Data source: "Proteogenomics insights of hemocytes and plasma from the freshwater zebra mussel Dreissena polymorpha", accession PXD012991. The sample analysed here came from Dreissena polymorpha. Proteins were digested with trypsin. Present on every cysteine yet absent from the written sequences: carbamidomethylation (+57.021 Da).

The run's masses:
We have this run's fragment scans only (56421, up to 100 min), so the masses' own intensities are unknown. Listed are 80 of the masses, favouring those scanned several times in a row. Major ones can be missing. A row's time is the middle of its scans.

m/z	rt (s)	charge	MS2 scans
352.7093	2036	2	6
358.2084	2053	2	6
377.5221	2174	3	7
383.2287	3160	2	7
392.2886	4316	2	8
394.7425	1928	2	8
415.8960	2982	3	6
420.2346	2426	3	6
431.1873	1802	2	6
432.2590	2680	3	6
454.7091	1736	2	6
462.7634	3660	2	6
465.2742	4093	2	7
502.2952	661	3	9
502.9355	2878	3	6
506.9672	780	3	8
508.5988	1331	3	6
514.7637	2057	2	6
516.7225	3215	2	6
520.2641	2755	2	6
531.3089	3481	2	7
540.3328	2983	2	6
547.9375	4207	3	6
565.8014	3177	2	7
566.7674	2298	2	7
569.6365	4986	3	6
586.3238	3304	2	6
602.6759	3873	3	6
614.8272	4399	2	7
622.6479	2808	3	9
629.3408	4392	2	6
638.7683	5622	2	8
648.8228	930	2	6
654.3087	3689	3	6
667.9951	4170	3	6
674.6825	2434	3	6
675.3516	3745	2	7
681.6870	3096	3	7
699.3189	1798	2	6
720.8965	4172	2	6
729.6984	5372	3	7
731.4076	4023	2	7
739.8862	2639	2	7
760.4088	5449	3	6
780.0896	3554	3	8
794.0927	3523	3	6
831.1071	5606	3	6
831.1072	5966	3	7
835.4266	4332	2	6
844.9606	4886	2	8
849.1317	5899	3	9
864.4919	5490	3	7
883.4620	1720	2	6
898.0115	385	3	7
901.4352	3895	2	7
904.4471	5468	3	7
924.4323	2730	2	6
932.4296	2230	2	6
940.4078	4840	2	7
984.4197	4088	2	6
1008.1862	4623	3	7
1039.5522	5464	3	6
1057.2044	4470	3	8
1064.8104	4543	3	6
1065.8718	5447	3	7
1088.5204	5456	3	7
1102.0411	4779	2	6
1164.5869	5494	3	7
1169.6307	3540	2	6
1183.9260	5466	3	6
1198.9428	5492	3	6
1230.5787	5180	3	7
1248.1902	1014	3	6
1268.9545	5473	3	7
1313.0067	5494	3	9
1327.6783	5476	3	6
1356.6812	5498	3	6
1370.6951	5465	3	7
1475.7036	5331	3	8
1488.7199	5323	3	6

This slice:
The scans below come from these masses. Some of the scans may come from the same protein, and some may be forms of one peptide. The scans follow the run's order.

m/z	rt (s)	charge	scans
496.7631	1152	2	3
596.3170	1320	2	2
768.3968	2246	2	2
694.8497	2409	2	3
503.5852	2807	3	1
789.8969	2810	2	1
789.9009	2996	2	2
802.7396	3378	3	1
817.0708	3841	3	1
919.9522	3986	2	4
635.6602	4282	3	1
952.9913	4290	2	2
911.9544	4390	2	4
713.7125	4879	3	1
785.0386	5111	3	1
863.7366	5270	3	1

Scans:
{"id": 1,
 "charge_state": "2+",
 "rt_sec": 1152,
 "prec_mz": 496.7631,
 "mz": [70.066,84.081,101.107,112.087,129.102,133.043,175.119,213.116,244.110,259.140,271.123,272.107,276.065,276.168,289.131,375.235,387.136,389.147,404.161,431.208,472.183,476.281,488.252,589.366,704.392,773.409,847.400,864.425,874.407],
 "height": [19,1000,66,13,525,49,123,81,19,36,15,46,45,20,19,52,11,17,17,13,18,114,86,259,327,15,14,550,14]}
Candidate: KCDLTVTR (secure)
Annotated peaks:
Imm-K-NH3 84.08
a1 101.11
Imm-R-NH3 112.09
Imm-C(cam) 133.04
y1 175.12
y2-NH3 259.14
b2-H2O 271.12
b2-NH3 272.11
internal CD 276.07
y2 276.17
b2 289.13
y3 375.24
b3-NH3 387.14
internal CDL 389.15
b3 404.16
y4 476.28
p-NH3++ 488.25
y5 589.37
y6 704.39
y7-NH3 847.40
y7 864.43

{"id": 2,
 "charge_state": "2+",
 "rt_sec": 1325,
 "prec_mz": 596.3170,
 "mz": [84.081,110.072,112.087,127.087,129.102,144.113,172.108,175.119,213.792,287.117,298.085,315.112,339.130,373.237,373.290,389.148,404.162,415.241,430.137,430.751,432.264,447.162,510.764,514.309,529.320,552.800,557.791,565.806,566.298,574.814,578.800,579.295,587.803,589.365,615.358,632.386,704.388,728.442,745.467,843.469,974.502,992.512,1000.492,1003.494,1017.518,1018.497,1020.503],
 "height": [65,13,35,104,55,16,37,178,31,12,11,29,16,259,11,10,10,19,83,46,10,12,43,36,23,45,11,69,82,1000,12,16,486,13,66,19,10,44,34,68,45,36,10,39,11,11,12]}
Candidate: K[Carbamyl]CDLTVTRR (uncertain) or [Carbamyl]-KCDLTVTRR (outside chance)
Localization is not certain.
Annotated peaks for the leading candidate:
Imm-R-NH3 112.09
a1 144.11
y1 175.12
b2-NH3 315.11
y6++ 373.24
internal CDL 389.15
y3-NH3 415.24
b3-NH3 430.14
y7++ 430.75
y3 432.26
b3 447.16
y8++ 510.76
y4-NH3 514.31
p-NH3++ 587.80
y5-NH3 615.36
y5 632.39
y6-NH3 728.44
y6 745.47
y7-NH3 843.47
b8-NH3 1000.49
y8-NH3 1003.49
b8 1017.52

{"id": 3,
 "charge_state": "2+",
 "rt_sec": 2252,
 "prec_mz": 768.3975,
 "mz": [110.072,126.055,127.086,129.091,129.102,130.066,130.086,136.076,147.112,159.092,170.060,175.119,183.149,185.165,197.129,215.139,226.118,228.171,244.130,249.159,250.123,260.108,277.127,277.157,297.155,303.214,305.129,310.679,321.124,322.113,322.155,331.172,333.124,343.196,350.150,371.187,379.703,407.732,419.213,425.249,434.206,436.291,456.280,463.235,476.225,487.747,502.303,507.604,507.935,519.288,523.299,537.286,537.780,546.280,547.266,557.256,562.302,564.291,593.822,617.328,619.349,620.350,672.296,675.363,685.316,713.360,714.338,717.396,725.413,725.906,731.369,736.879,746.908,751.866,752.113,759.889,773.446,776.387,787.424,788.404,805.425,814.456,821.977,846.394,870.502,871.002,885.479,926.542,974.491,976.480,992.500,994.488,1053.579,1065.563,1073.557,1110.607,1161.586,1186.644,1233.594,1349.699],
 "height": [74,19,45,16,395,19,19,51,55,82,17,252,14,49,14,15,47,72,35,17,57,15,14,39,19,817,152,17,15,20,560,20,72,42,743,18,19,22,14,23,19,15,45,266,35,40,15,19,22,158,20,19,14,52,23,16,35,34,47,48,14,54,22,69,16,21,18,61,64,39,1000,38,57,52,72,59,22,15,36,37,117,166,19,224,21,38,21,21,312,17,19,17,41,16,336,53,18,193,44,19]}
Candidate: WYIVKDPDTDKR (secure)
Annotated peaks:
Imm-Y 136.08
Imm-W 159.09
y1 175.12
internal VK 228.17
internal KD 244.13
internal YI-CO 249.16
internal YI 277.16
y2 303.21
a2 322.16
internal VKD 343.20
b2 350.15
internal IVKD 456.28
b3 463.24
y8++ 487.75
y4 519.29
y9++ 537.29
internal PDTDK 557.26
b4 562.30
y10++ 593.82
y11++ 675.36
y6-H2O 713.36
y6-NH3 714.34
y6 731.37
p-NH3++ 759.89
b6-NH3 788.40
b6 805.43
y7 846.39
y8 974.49
y9 1073.56
y10 1186.64
y11 1349.70
Probable co-eluting peptide: QLGHGAPPPPIKGPAAPPPPPPGR, charge 3, m/z 768.43; its peaks: y5 523.30, b6 564.29, y6 620.35, y8 814.46, y11 1053.58, y12 1110.61

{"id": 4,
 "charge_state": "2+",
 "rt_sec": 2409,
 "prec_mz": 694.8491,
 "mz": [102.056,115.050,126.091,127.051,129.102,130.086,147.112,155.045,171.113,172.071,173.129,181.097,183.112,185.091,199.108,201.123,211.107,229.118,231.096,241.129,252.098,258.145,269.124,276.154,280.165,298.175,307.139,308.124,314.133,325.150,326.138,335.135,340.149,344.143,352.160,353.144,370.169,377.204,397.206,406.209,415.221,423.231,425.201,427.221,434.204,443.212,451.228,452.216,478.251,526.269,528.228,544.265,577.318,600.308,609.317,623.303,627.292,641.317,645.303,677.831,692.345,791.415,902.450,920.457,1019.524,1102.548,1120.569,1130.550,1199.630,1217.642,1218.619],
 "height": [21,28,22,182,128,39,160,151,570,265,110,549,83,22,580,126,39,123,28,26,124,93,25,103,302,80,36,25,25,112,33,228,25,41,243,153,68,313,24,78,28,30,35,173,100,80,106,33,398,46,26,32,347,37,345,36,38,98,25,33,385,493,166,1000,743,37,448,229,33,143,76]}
Candidate: GNPTVEVDVTTEK (secure)
Annotated peaks:
Imm-E 102.06
y1-H2O 129.10
y1-NH3 130.09
y1 147.11
b2-NH3 155.05
internal PT-CO 171.11
b2 172.07
internal TV-CO 173.13
internal PT-H2O 181.10
internal TV-H2O 183.11
internal PT 199.11
internal TV 201.12
internal VE-H2O 211.11
internal VE 229.12
internal TE 231.10
a3 241.13
b3-NH3 252.10
y2-H2O 258.15
b3 269.12
y2 276.15
internal PTV-H2O 280.17
internal PTV 298.18
internal EVD 344.14
b4-H2O 352.16
b4-NH3 353.14
b4 370.17
y3 377.20
internal VDVT 415.22
internal PTVE 427.22
internal VEVD 443.21
b5-H2O 451.23
b5-NH3 452.22
y4 478.25
y5 577.32
y11-H2O++ 600.31
y11++ 609.32
internal PTVEVD 641.32
y6 692.35
y7 791.42
y8-H2O 902.45
y8 920.46
y9 1019.52
y10-H2O 1102.55
y10 1120.57
y11-H2O 1199.63

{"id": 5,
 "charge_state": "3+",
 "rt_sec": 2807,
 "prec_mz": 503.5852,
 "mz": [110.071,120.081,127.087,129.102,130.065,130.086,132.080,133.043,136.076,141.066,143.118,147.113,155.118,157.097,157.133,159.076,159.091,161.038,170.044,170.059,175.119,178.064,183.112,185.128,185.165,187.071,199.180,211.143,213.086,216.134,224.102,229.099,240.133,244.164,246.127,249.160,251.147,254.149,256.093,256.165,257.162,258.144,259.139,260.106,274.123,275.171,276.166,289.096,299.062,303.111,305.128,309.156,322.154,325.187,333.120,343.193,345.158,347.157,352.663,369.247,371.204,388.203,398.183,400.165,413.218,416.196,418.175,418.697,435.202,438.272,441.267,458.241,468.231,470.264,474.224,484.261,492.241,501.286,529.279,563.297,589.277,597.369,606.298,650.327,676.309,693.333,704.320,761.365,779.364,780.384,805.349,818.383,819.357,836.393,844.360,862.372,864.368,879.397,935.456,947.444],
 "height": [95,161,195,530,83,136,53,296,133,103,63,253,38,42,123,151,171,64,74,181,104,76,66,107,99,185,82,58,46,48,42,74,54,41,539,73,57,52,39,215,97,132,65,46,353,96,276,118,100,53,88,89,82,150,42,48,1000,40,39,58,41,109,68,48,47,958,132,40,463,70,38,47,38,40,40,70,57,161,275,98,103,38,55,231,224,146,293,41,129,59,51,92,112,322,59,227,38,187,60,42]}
Candidate: WYIVKDPDTDTR (probable)
Annotated peaks:
Imm-Y 136.08
Imm-W 159.09
y1 175.12
y2-NH3 259.14
y2 276.17
a2 322.15
y6++ 352.66
y8++ 474.22
y4 492.24
y6 704.32
y8 947.44

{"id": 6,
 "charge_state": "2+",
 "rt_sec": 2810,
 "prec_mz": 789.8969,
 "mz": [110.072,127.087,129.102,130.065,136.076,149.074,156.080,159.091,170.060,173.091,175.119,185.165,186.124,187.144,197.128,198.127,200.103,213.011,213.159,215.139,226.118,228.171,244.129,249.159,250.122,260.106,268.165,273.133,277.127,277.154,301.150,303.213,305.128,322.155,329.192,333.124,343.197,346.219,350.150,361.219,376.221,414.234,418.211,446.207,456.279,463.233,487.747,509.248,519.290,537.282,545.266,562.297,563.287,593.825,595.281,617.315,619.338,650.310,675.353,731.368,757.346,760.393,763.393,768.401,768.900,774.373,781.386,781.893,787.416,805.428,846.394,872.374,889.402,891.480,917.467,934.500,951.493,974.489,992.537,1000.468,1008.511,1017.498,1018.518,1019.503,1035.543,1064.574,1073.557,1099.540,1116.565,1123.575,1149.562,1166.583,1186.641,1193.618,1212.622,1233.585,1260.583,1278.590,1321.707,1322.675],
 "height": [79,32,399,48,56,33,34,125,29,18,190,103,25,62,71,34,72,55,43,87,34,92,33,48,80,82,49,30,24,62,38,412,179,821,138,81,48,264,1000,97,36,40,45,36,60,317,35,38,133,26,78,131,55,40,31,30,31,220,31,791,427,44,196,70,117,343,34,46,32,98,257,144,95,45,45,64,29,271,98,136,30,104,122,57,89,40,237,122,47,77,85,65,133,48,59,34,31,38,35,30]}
Compared with scan 3, this peptide measures about 43.00 Da heavier. The peaks in common include scan 3's b2, b3, b4, b6 and y1. Shifted by that mass: that scan's y2 to 346.22, y6 to 774.37, y7 to 889.40, y9 to 1116.57.
Candidate: WYIVKDPDTDK[Carbamyl]R (probable)
Annotated peaks:
Imm-Y 136.08
Imm-W 159.09
y1 175.12
internal IV-CO 185.17
internal IV 213.16
internal VK 228.17
internal KD 244.13
internal YI-CO 249.16
internal YI 277.15
a2 322.16
y2-NH3 329.19
internal VKD 343.20
y2 346.22
b2 350.15
internal YIV 376.22
internal IVKD 456.28
b3 463.23
y4-NH3 545.27
b4 562.30
y6-NH3 757.35
y6 774.37
p-NH3++ 781.39
p-NH3++ M+1 781.89
b6-H2O 787.42
b6 805.43
y7-NH3 872.37
y7 889.40
b8-NH3 1000.47
b8 1017.50
y9-NH3 1099.54
y9 1116.57
y10-NH3 1212.62
b10 1233.59

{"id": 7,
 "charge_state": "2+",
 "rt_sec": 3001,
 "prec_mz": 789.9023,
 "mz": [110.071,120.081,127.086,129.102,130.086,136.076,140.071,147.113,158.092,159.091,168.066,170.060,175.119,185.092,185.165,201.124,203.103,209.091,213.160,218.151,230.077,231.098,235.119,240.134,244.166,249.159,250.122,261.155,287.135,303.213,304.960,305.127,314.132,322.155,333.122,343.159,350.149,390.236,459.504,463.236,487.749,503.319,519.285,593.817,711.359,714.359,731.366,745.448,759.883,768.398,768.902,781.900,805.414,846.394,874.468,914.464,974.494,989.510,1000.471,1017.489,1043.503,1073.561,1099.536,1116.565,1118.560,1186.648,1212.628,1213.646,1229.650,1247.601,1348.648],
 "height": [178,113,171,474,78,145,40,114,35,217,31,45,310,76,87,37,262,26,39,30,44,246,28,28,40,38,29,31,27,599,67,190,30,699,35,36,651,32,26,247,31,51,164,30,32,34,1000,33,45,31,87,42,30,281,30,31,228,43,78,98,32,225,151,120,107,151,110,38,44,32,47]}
Same precursor as scan 6, but 3 min later. A modification may sit on another residue here, which would move the fragments between the two sites. Shared peaks include scan 6's b2, b3, y1 and y9.
Candidate: WYIVK[Carbamyl]DPDTDKR (probable)
Annotated peaks:
Imm-Y 136.08
y1-NH3 158.09
Imm-W 159.09
y1 175.12
internal IV-CO 185.17
internal IV 213.16
internal K[Carbamyl]D 287.14
y2 303.21
internal PDT 314.13
a2 322.16
b2 350.15
b3 463.24
y4 519.29
y6 731.37
y7 846.39
y8-NH3 1000.47
y8 1017.49
y9-NH3 1099.54
y9 1116.57
y10-NH3 1212.63
y10 1229.65

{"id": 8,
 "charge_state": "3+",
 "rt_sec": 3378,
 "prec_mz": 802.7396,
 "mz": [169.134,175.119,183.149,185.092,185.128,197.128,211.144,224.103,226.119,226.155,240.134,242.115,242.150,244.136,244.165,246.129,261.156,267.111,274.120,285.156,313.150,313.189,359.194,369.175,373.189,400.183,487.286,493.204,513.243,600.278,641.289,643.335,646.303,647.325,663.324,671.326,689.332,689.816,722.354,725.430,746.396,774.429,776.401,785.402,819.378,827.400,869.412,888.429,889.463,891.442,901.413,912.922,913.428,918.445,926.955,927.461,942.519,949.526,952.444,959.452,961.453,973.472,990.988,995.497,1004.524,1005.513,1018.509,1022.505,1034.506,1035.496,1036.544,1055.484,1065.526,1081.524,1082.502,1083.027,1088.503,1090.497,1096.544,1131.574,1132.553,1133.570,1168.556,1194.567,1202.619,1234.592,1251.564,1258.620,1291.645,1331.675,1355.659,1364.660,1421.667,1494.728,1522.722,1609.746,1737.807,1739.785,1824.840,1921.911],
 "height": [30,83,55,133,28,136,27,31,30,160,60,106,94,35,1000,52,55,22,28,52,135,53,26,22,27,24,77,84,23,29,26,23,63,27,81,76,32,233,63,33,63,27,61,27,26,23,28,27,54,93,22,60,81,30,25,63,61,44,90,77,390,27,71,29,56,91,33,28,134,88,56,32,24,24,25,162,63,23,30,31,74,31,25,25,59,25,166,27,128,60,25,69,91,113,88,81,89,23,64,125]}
Candidate: AAVPSGASTGIYEALEMRDKDPK (secure)
Annotated peaks:
internal PSG-H2O 224.10
y2-H2O 226.16
internal PSG 242.12
b3 242.15
y2 244.17
internal PSGA 313.15
y3 359.19
internal PSGAS 400.18
y4 487.29
y20+++ 722.35
y7 889.46
y16-NH3++ 918.45
y16++ 926.96
y18++ 990.99
y8 1018.51
y19++ 1034.51
y20++ 1083.03
y9 1131.57
y21++ 1132.55
y10 1202.62
y11 1331.68
y12 1494.73

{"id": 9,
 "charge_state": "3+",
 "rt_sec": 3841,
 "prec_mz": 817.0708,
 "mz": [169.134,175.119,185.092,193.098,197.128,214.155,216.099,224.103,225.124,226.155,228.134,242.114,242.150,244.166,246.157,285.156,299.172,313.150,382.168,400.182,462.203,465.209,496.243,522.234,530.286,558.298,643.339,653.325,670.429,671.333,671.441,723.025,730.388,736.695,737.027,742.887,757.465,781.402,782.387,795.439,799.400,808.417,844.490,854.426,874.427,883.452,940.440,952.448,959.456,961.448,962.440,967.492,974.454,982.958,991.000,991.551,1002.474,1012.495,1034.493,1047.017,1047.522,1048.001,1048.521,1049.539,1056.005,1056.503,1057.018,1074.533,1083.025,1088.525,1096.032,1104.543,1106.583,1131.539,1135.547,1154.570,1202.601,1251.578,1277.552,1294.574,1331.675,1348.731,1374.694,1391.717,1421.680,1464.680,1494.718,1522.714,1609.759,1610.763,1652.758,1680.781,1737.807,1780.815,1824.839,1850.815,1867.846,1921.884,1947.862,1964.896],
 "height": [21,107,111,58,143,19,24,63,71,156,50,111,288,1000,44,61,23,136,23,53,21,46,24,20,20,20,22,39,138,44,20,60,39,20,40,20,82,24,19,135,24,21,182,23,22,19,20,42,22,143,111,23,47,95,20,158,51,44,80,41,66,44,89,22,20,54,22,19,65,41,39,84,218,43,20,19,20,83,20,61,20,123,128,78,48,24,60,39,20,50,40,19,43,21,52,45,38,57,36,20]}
Candidate: AAVPSGASTGIYEALEMRDK[Carbamyl]DPK (outside chance)
Annotated peaks:
a3 214.16
internal SGA 216.10
internal PSG-H2O 224.10
y2-H2O 226.16
internal PSG 242.11
b3 242.15
y2 244.17
internal PSGA 313.15
internal PSGAS 400.18
y4 530.29
y20+++ 736.70
y20+++ M+1 737.03
b10 799.40
y14++ 854.43
y18++ 1012.50
y19-H2O++ 1047.02
y19-H2O++ M+1 1047.52
y19++ 1056.01
y20-NH3++ 1096.03
y20++ 1104.54
y11 1374.69

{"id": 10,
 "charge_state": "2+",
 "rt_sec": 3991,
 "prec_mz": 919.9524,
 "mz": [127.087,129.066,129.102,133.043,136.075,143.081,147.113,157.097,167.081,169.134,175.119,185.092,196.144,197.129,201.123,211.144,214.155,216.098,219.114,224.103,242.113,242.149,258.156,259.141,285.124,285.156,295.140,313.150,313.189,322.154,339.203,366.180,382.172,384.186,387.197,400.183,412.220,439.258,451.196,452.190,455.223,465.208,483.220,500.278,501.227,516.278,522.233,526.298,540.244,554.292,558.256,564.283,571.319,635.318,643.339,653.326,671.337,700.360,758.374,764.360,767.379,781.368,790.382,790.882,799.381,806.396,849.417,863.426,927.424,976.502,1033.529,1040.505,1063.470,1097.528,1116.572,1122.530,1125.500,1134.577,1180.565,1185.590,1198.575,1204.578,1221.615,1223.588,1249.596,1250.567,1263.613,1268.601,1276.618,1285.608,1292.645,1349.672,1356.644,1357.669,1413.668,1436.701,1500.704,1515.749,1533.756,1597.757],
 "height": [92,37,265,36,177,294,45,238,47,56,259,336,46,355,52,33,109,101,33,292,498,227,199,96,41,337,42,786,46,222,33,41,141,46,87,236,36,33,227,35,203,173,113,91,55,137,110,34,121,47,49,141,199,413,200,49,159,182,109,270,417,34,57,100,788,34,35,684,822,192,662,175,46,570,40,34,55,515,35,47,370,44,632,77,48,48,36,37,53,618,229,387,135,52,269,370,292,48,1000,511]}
Relative to scan 8, the neutral mass is about 567.31 Da lighter. The peaks in common include that scan's b3. Moved by the same mass: scan 8's y7 to 322.15 (y2 here), y8 to 451.20 (y3 here), y10 to 635.32 (y5 here), y11 to 764.36 (y6 here), y12 to 927.42 (y7 here).
Candidate: AAVPSGASTGIYEALEM[Oxidation]R (secure)
Annotated peaks:
Imm-Y 136.08
b2 143.08
y1 175.12
a3 214.16
internal SGA 216.10
internal PSG-H2O 224.10
internal PSG 242.11
b3 242.15
y2-CH4SO 258.16
internal PSGA 313.15
y2 322.15
b4 339.20
y3-CH4SO 387.20
internal PSGAS 400.18
y3 451.20
internal PSGAST 501.23
a7 526.30
b7 554.29
y4 564.28
y5-CH4SO 571.32
y5 635.32
y6-CH4SO 700.36
y6 764.36
y7-CH4SO 863.43
y7 927.42
y9-CH4SO 1033.53
y8 1040.51
y9 1097.53
y10-CH4SO 1134.58
y10-H2O 1180.57
y10 1198.58
b13 1204.58
y11-CH4SO 1221.62
y11 1285.61
y12-CH4SO 1292.65
y13-CH4SO 1349.67
y12 1356.64
y13 1413.67
y14-CH4SO 1436.70
y14 1500.70
y15-CH4SO 1533.76
y15 1597.76

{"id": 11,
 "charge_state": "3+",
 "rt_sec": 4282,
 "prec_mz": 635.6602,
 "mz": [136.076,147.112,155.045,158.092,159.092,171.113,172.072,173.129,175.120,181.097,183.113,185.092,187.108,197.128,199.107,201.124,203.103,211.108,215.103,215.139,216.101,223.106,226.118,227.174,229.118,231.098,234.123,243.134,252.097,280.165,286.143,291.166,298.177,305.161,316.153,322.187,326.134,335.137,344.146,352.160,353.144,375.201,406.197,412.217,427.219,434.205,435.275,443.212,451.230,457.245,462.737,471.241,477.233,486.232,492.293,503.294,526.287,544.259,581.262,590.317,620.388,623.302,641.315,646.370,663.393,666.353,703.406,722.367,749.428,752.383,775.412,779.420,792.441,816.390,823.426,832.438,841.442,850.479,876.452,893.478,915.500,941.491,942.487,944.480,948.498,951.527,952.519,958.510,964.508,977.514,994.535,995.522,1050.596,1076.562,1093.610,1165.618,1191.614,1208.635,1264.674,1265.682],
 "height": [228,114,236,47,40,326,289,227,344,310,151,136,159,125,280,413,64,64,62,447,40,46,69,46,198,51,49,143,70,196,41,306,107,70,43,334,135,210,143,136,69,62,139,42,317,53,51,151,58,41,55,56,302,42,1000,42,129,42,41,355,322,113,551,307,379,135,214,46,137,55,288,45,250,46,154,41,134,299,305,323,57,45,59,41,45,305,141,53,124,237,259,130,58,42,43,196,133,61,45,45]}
Against scan 4, this peptide measures about 516.28 Da heavier. Recurring here: that scan's b2. Moved by the same mass: scan 4's y1 to 663.39 (y5 here), y2 to 792.44 (y6 here), y3 to 893.48 (y7 here), y4 to 994.54 (y8 here), y5 to 1093.61 (y9 here).
Candidate: GNPTVEVDVTTEK[Carbamyl]GLFR (probable)
Annotated peaks:
b2-NH3 155.05
y1-NH3 158.09
b2 172.07
y1 175.12
b3-NH3 252.10
internal PTV-H2O 280.17
internal PTV 298.18
y2-NH3 305.16
internal DVT 316.15
y2 322.19
internal EVD-H2O 326.13
internal EVD 344.15
b4-H2O 352.16
b4-NH3 353.14
internal PTVE 427.22
y3 435.28
internal VEVD 443.21
b5-H2O 451.23
y4 492.29
internal PTVEV 526.29
b6-NH3 581.26
internal PTVEVD 641.32
y5-NH3 646.37
y5 663.39
y6-NH3 775.41
y6 792.44
y7-NH3 876.45
y7 893.48
y8-NH3 977.51
y8 994.54
y9-NH3 1076.56
y9 1093.61
y10-NH3 1191.61
y10 1208.64

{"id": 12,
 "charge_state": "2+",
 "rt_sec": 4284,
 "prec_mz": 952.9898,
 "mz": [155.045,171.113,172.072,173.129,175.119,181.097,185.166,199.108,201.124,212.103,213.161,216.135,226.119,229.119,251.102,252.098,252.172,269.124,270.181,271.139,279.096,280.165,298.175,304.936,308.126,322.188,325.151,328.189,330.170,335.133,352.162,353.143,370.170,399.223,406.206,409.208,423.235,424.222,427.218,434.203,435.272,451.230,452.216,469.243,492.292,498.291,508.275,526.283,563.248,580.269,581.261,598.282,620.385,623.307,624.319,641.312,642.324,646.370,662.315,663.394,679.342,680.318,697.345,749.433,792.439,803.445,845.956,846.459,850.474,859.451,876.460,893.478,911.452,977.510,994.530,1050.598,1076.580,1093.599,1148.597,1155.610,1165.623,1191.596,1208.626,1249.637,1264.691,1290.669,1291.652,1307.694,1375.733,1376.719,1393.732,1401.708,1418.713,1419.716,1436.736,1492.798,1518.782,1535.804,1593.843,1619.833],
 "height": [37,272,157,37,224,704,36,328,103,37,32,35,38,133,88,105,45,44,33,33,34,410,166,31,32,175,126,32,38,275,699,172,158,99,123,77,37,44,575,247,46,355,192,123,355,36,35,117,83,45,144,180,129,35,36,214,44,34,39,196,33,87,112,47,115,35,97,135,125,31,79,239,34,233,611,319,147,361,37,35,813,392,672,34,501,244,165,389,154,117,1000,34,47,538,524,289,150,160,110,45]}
Same neutral mass as scan 11, in a different charge state and at about the same time. The peaks in common include that scan's y3, y4, y5, y6, y7, y8, y9 and y10.
Candidate: GNPTVEVDVTTEK[Carbamyl]GLFR (probable)
Annotated peaks:
b2-NH3 155.05
internal GL 171.11
b2 172.07
internal TV-CO 173.13
y1 175.12
internal PT-H2O 181.10
internal PT 199.11
internal TV 201.12
internal NP 212.10
internal VE 229.12
b3-NH3 252.10
b3 269.12
internal PTV-H2O 280.17
internal PTV 298.18
y2 322.19
internal VEV 328.19
b4-H2O 352.16
b4-NH3 353.14
b4 370.17
internal PTVE 427.22
y3 435.27
b5-H2O 451.23
b5-NH3 452.22
b5 469.24
y4 492.29
internal PTVEV 526.28
b6-H2O 580.27
b6-NH3 581.26
b6 598.28
internal PTVEVD 641.31
y5-NH3 646.37
y5 663.39
b7-H2O 679.34
b7-NH3 680.32
b7 697.35
y6 792.44
y7-NH3 876.46
y7 893.48
b9 911.45
y8-NH3 977.51
y8 994.53
y9-NH3 1076.58
y9 1093.60
y10-NH3 1191.60
y10 1208.63
y11-NH3 1290.67
y11 1307.69
y12-H2O 1418.71
y12-NH3 1419.72
y12 1436.74
y13-NH3 1518.78
y13 1535.80
y14-NH3 1619.83

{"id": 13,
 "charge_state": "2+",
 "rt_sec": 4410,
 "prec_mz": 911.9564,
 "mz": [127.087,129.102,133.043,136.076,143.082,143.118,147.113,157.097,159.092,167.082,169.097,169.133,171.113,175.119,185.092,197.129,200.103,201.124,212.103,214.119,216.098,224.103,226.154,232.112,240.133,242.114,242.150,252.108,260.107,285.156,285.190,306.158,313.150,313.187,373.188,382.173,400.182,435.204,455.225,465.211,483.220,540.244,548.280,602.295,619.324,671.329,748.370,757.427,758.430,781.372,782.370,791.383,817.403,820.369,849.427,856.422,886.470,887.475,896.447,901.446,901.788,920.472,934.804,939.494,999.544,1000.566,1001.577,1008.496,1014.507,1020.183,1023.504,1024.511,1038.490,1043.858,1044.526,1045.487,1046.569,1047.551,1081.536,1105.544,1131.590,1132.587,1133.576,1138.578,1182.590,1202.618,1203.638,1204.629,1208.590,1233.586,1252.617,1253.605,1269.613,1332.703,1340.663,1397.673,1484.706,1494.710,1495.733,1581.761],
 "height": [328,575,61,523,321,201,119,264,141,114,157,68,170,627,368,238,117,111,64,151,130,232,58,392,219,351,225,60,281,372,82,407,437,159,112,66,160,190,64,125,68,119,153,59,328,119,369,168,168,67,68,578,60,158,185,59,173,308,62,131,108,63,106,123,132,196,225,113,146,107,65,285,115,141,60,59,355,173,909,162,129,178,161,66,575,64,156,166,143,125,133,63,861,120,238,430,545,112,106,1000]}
Against scan 10, this peptide measures about 15.99 Da lighter. Shared peaks include scan 10's b2, b3 and y1. Moved by the same mass: scan 10's y2 to 306.16, y3 to 435.20, y5 to 619.32, y6 to 748.37, y8 to 1024.51.
Candidate: AAVPSGASTGIYEALEMR (secure)
Annotated peaks:
Imm-Y 136.08
b2 143.08
internal AV-CO 143.12
internal PS-CO 157.10
internal PS-H2O 167.08
internal VP-CO 169.13
internal AV 171.11
y1 175.12
internal PS 185.09
internal VP 197.13
internal SGA 216.10
internal PSG-H2O 224.10
internal PSG 242.11
b3 242.15
y2 306.16
internal PSGA 313.15
internal PSGAS 400.18
y3 435.20
y5-NH3 602.30
y5 619.32
y6 748.37
y15-H2O++ 782.37
y15++ 791.38
y8 1024.51
y9 1081.54
y10 1182.59
y11 1269.61
y12 1340.66
y13 1397.67
y14 1484.71
y15 1581.76

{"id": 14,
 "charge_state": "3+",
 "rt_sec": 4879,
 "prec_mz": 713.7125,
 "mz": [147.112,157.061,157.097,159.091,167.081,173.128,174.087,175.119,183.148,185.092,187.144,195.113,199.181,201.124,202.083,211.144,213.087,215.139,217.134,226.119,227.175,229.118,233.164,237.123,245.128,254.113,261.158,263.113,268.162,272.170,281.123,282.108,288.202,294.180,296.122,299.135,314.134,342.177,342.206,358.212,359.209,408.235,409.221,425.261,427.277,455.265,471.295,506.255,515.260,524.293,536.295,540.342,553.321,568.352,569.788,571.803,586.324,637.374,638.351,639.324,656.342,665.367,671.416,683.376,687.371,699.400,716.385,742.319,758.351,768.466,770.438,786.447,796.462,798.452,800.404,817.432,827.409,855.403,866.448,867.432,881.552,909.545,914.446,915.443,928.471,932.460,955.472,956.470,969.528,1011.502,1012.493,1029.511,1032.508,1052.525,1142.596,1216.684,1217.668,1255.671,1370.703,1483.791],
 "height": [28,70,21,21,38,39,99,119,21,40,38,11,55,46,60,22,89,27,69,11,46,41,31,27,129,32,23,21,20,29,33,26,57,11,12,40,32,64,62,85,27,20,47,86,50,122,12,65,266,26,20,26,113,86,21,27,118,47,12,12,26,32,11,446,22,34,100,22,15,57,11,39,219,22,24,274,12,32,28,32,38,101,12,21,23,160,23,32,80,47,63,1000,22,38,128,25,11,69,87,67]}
Candidate: no reliable match

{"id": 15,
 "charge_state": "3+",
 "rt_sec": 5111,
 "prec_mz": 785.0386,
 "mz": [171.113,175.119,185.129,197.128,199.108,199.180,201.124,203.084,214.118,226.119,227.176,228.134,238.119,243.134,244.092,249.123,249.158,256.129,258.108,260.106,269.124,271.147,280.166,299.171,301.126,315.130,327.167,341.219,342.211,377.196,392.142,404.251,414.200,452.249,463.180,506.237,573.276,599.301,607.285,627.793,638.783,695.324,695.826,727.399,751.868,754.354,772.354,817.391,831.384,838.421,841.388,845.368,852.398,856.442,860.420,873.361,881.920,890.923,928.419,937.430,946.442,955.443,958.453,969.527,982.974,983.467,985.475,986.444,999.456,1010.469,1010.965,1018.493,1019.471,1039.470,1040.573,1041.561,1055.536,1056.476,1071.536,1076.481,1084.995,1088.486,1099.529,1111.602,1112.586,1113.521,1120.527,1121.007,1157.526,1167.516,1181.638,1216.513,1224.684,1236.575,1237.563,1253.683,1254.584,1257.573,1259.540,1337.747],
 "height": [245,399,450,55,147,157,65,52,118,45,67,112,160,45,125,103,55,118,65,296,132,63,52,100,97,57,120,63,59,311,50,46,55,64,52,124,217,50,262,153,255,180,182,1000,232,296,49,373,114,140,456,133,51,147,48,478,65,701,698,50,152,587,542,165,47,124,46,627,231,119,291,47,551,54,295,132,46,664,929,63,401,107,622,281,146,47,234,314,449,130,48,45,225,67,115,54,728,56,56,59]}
Candidate: not identified

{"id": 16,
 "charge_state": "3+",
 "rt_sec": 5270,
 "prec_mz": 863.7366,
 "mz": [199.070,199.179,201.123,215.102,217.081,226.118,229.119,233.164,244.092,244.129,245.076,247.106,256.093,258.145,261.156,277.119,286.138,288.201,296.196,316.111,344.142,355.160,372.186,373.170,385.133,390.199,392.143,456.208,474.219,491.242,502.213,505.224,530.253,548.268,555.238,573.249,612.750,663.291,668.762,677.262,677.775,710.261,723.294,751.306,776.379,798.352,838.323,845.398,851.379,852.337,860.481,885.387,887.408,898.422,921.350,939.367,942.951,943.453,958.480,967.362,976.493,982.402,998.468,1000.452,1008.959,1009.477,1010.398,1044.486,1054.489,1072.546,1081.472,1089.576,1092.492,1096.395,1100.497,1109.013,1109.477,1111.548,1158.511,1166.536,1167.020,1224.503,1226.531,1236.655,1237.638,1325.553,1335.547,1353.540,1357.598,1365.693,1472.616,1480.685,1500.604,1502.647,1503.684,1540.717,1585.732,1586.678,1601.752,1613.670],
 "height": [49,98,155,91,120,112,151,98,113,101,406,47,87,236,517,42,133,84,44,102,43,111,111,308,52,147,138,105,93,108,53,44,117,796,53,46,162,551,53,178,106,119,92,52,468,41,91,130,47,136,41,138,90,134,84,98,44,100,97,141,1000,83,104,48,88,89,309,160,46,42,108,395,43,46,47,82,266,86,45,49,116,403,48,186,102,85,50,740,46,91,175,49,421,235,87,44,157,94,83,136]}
Candidate: SGLDEADQTAVDEFLLSLDGTENK, carrying a sodium ion in place of a proton (+21.982 Da) at an undetermined site (probable)
Annotated peaks:
internal LS 201.12
internal VD 215.10
internal DE-CO 217.08
internal LD 229.12
internal EN 244.09
y2-NH3 244.13
internal DE 245.08
b3 258.15
y2 261.16
internal EF 277.12
internal GLD 286.14
internal DEA 316.11
b4-H2O 355.16
y3-H2O 372.19
b4 373.17
y3 390.20
internal DEF 392.14
y4-NH3 474.22
y4 491.24
b5 502.21
y5-H2O 530.25
y5 548.27
b6-H2O 555.24
b6 573.25
y6 663.29
b7 710.26
y7 776.38
b8 838.32
y8-H2O 845.40
b9-H2O 921.35
b9 939.37
y9-H2O 958.48
y9 976.49
y18-NH3++ 1000.45
y18++ 1008.96
b10 1010.40
y19++ 1044.49
y10-NH3 1072.55
a11 1081.47
y10 1089.58
y20-NH3++ 1100.50
y20++ 1109.01
b11 1109.48
y21++ 1166.54
b12 1224.50
y11 1236.66
a13 1325.55
b13-H2O 1335.55
b13 1353.54
y12 1365.69
a14 1472.62
b14 1500.60
b15 1613.67

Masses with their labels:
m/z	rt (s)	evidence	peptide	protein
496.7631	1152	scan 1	KCDLTVTR	Secreted protein (A0A9D4RNV3)
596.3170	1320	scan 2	K[Carbamyl]CDLTVTRR (site uncertain)	Secreted protein (A0A9D4RNV3)
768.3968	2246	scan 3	WYIVKDPDTDKR	Secreted protein (A0A9D4RNV3)
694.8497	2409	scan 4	GNPTVEVDVTTEK	Enolase (A0A9D4IQG2)
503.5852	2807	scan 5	WYIVKDPDTDTR	a variant or close relative of Secreted protein (A0A9D4RNV3)
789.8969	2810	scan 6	WYIVKDPDTDK[Carbamyl]R	Secreted protein (A0A9D4RNV3)
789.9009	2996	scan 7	WYIVK[Carbamyl]DPDTDKR	Secreted protein (A0A9D4RNV3)
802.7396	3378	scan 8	AAVPSGASTGIYEALEMRDKDPK	Enolase (A0A9D4IQG2)
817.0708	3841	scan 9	AAVPSGASTGIYEALEMRDK[Carbamyl]DPK (only a guess)	Enolase (A0A9D4IQG2), if the peptide is right
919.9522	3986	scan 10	AAVPSGASTGIYEALEM[Oxidation]R	Enolase (A0A9D4IQG2)
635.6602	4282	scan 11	GNPTVEVDVTTEK[Carbamyl]GLFR	Enolase (A0A9D4IQG2)
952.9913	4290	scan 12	GNPTVEVDVTTEK[Carbamyl]GLFR	Enolase (A0A9D4IQG2)
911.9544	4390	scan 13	AAVPSGASTGIYEALEMR	Enolase (A0A9D4IQG2)
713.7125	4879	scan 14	unassigned	-
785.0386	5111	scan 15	unassigned	-
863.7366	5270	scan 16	SGLDEADQTAVDEFLLSLDGTENK and a sodium ion in place of a proton (+21.982 Da), position not fixed by the fragments	Enolase (A0A9D4IQG2)

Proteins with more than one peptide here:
- Scans 1, 2, 3, 5, 6 and 7: 4 peptides of Secreted protein (DPMN_039099, A0A9D4RNV3) or of its close relatives.
- Scans 4, 8, 10, 11, 12, 13 and 16: 5 peptides of Enolase (DPMN_159151, A0A9D4IQG2). These scans cover residues 16-55 and 80-103 of its 436 residues. Scan 9 may belong here too.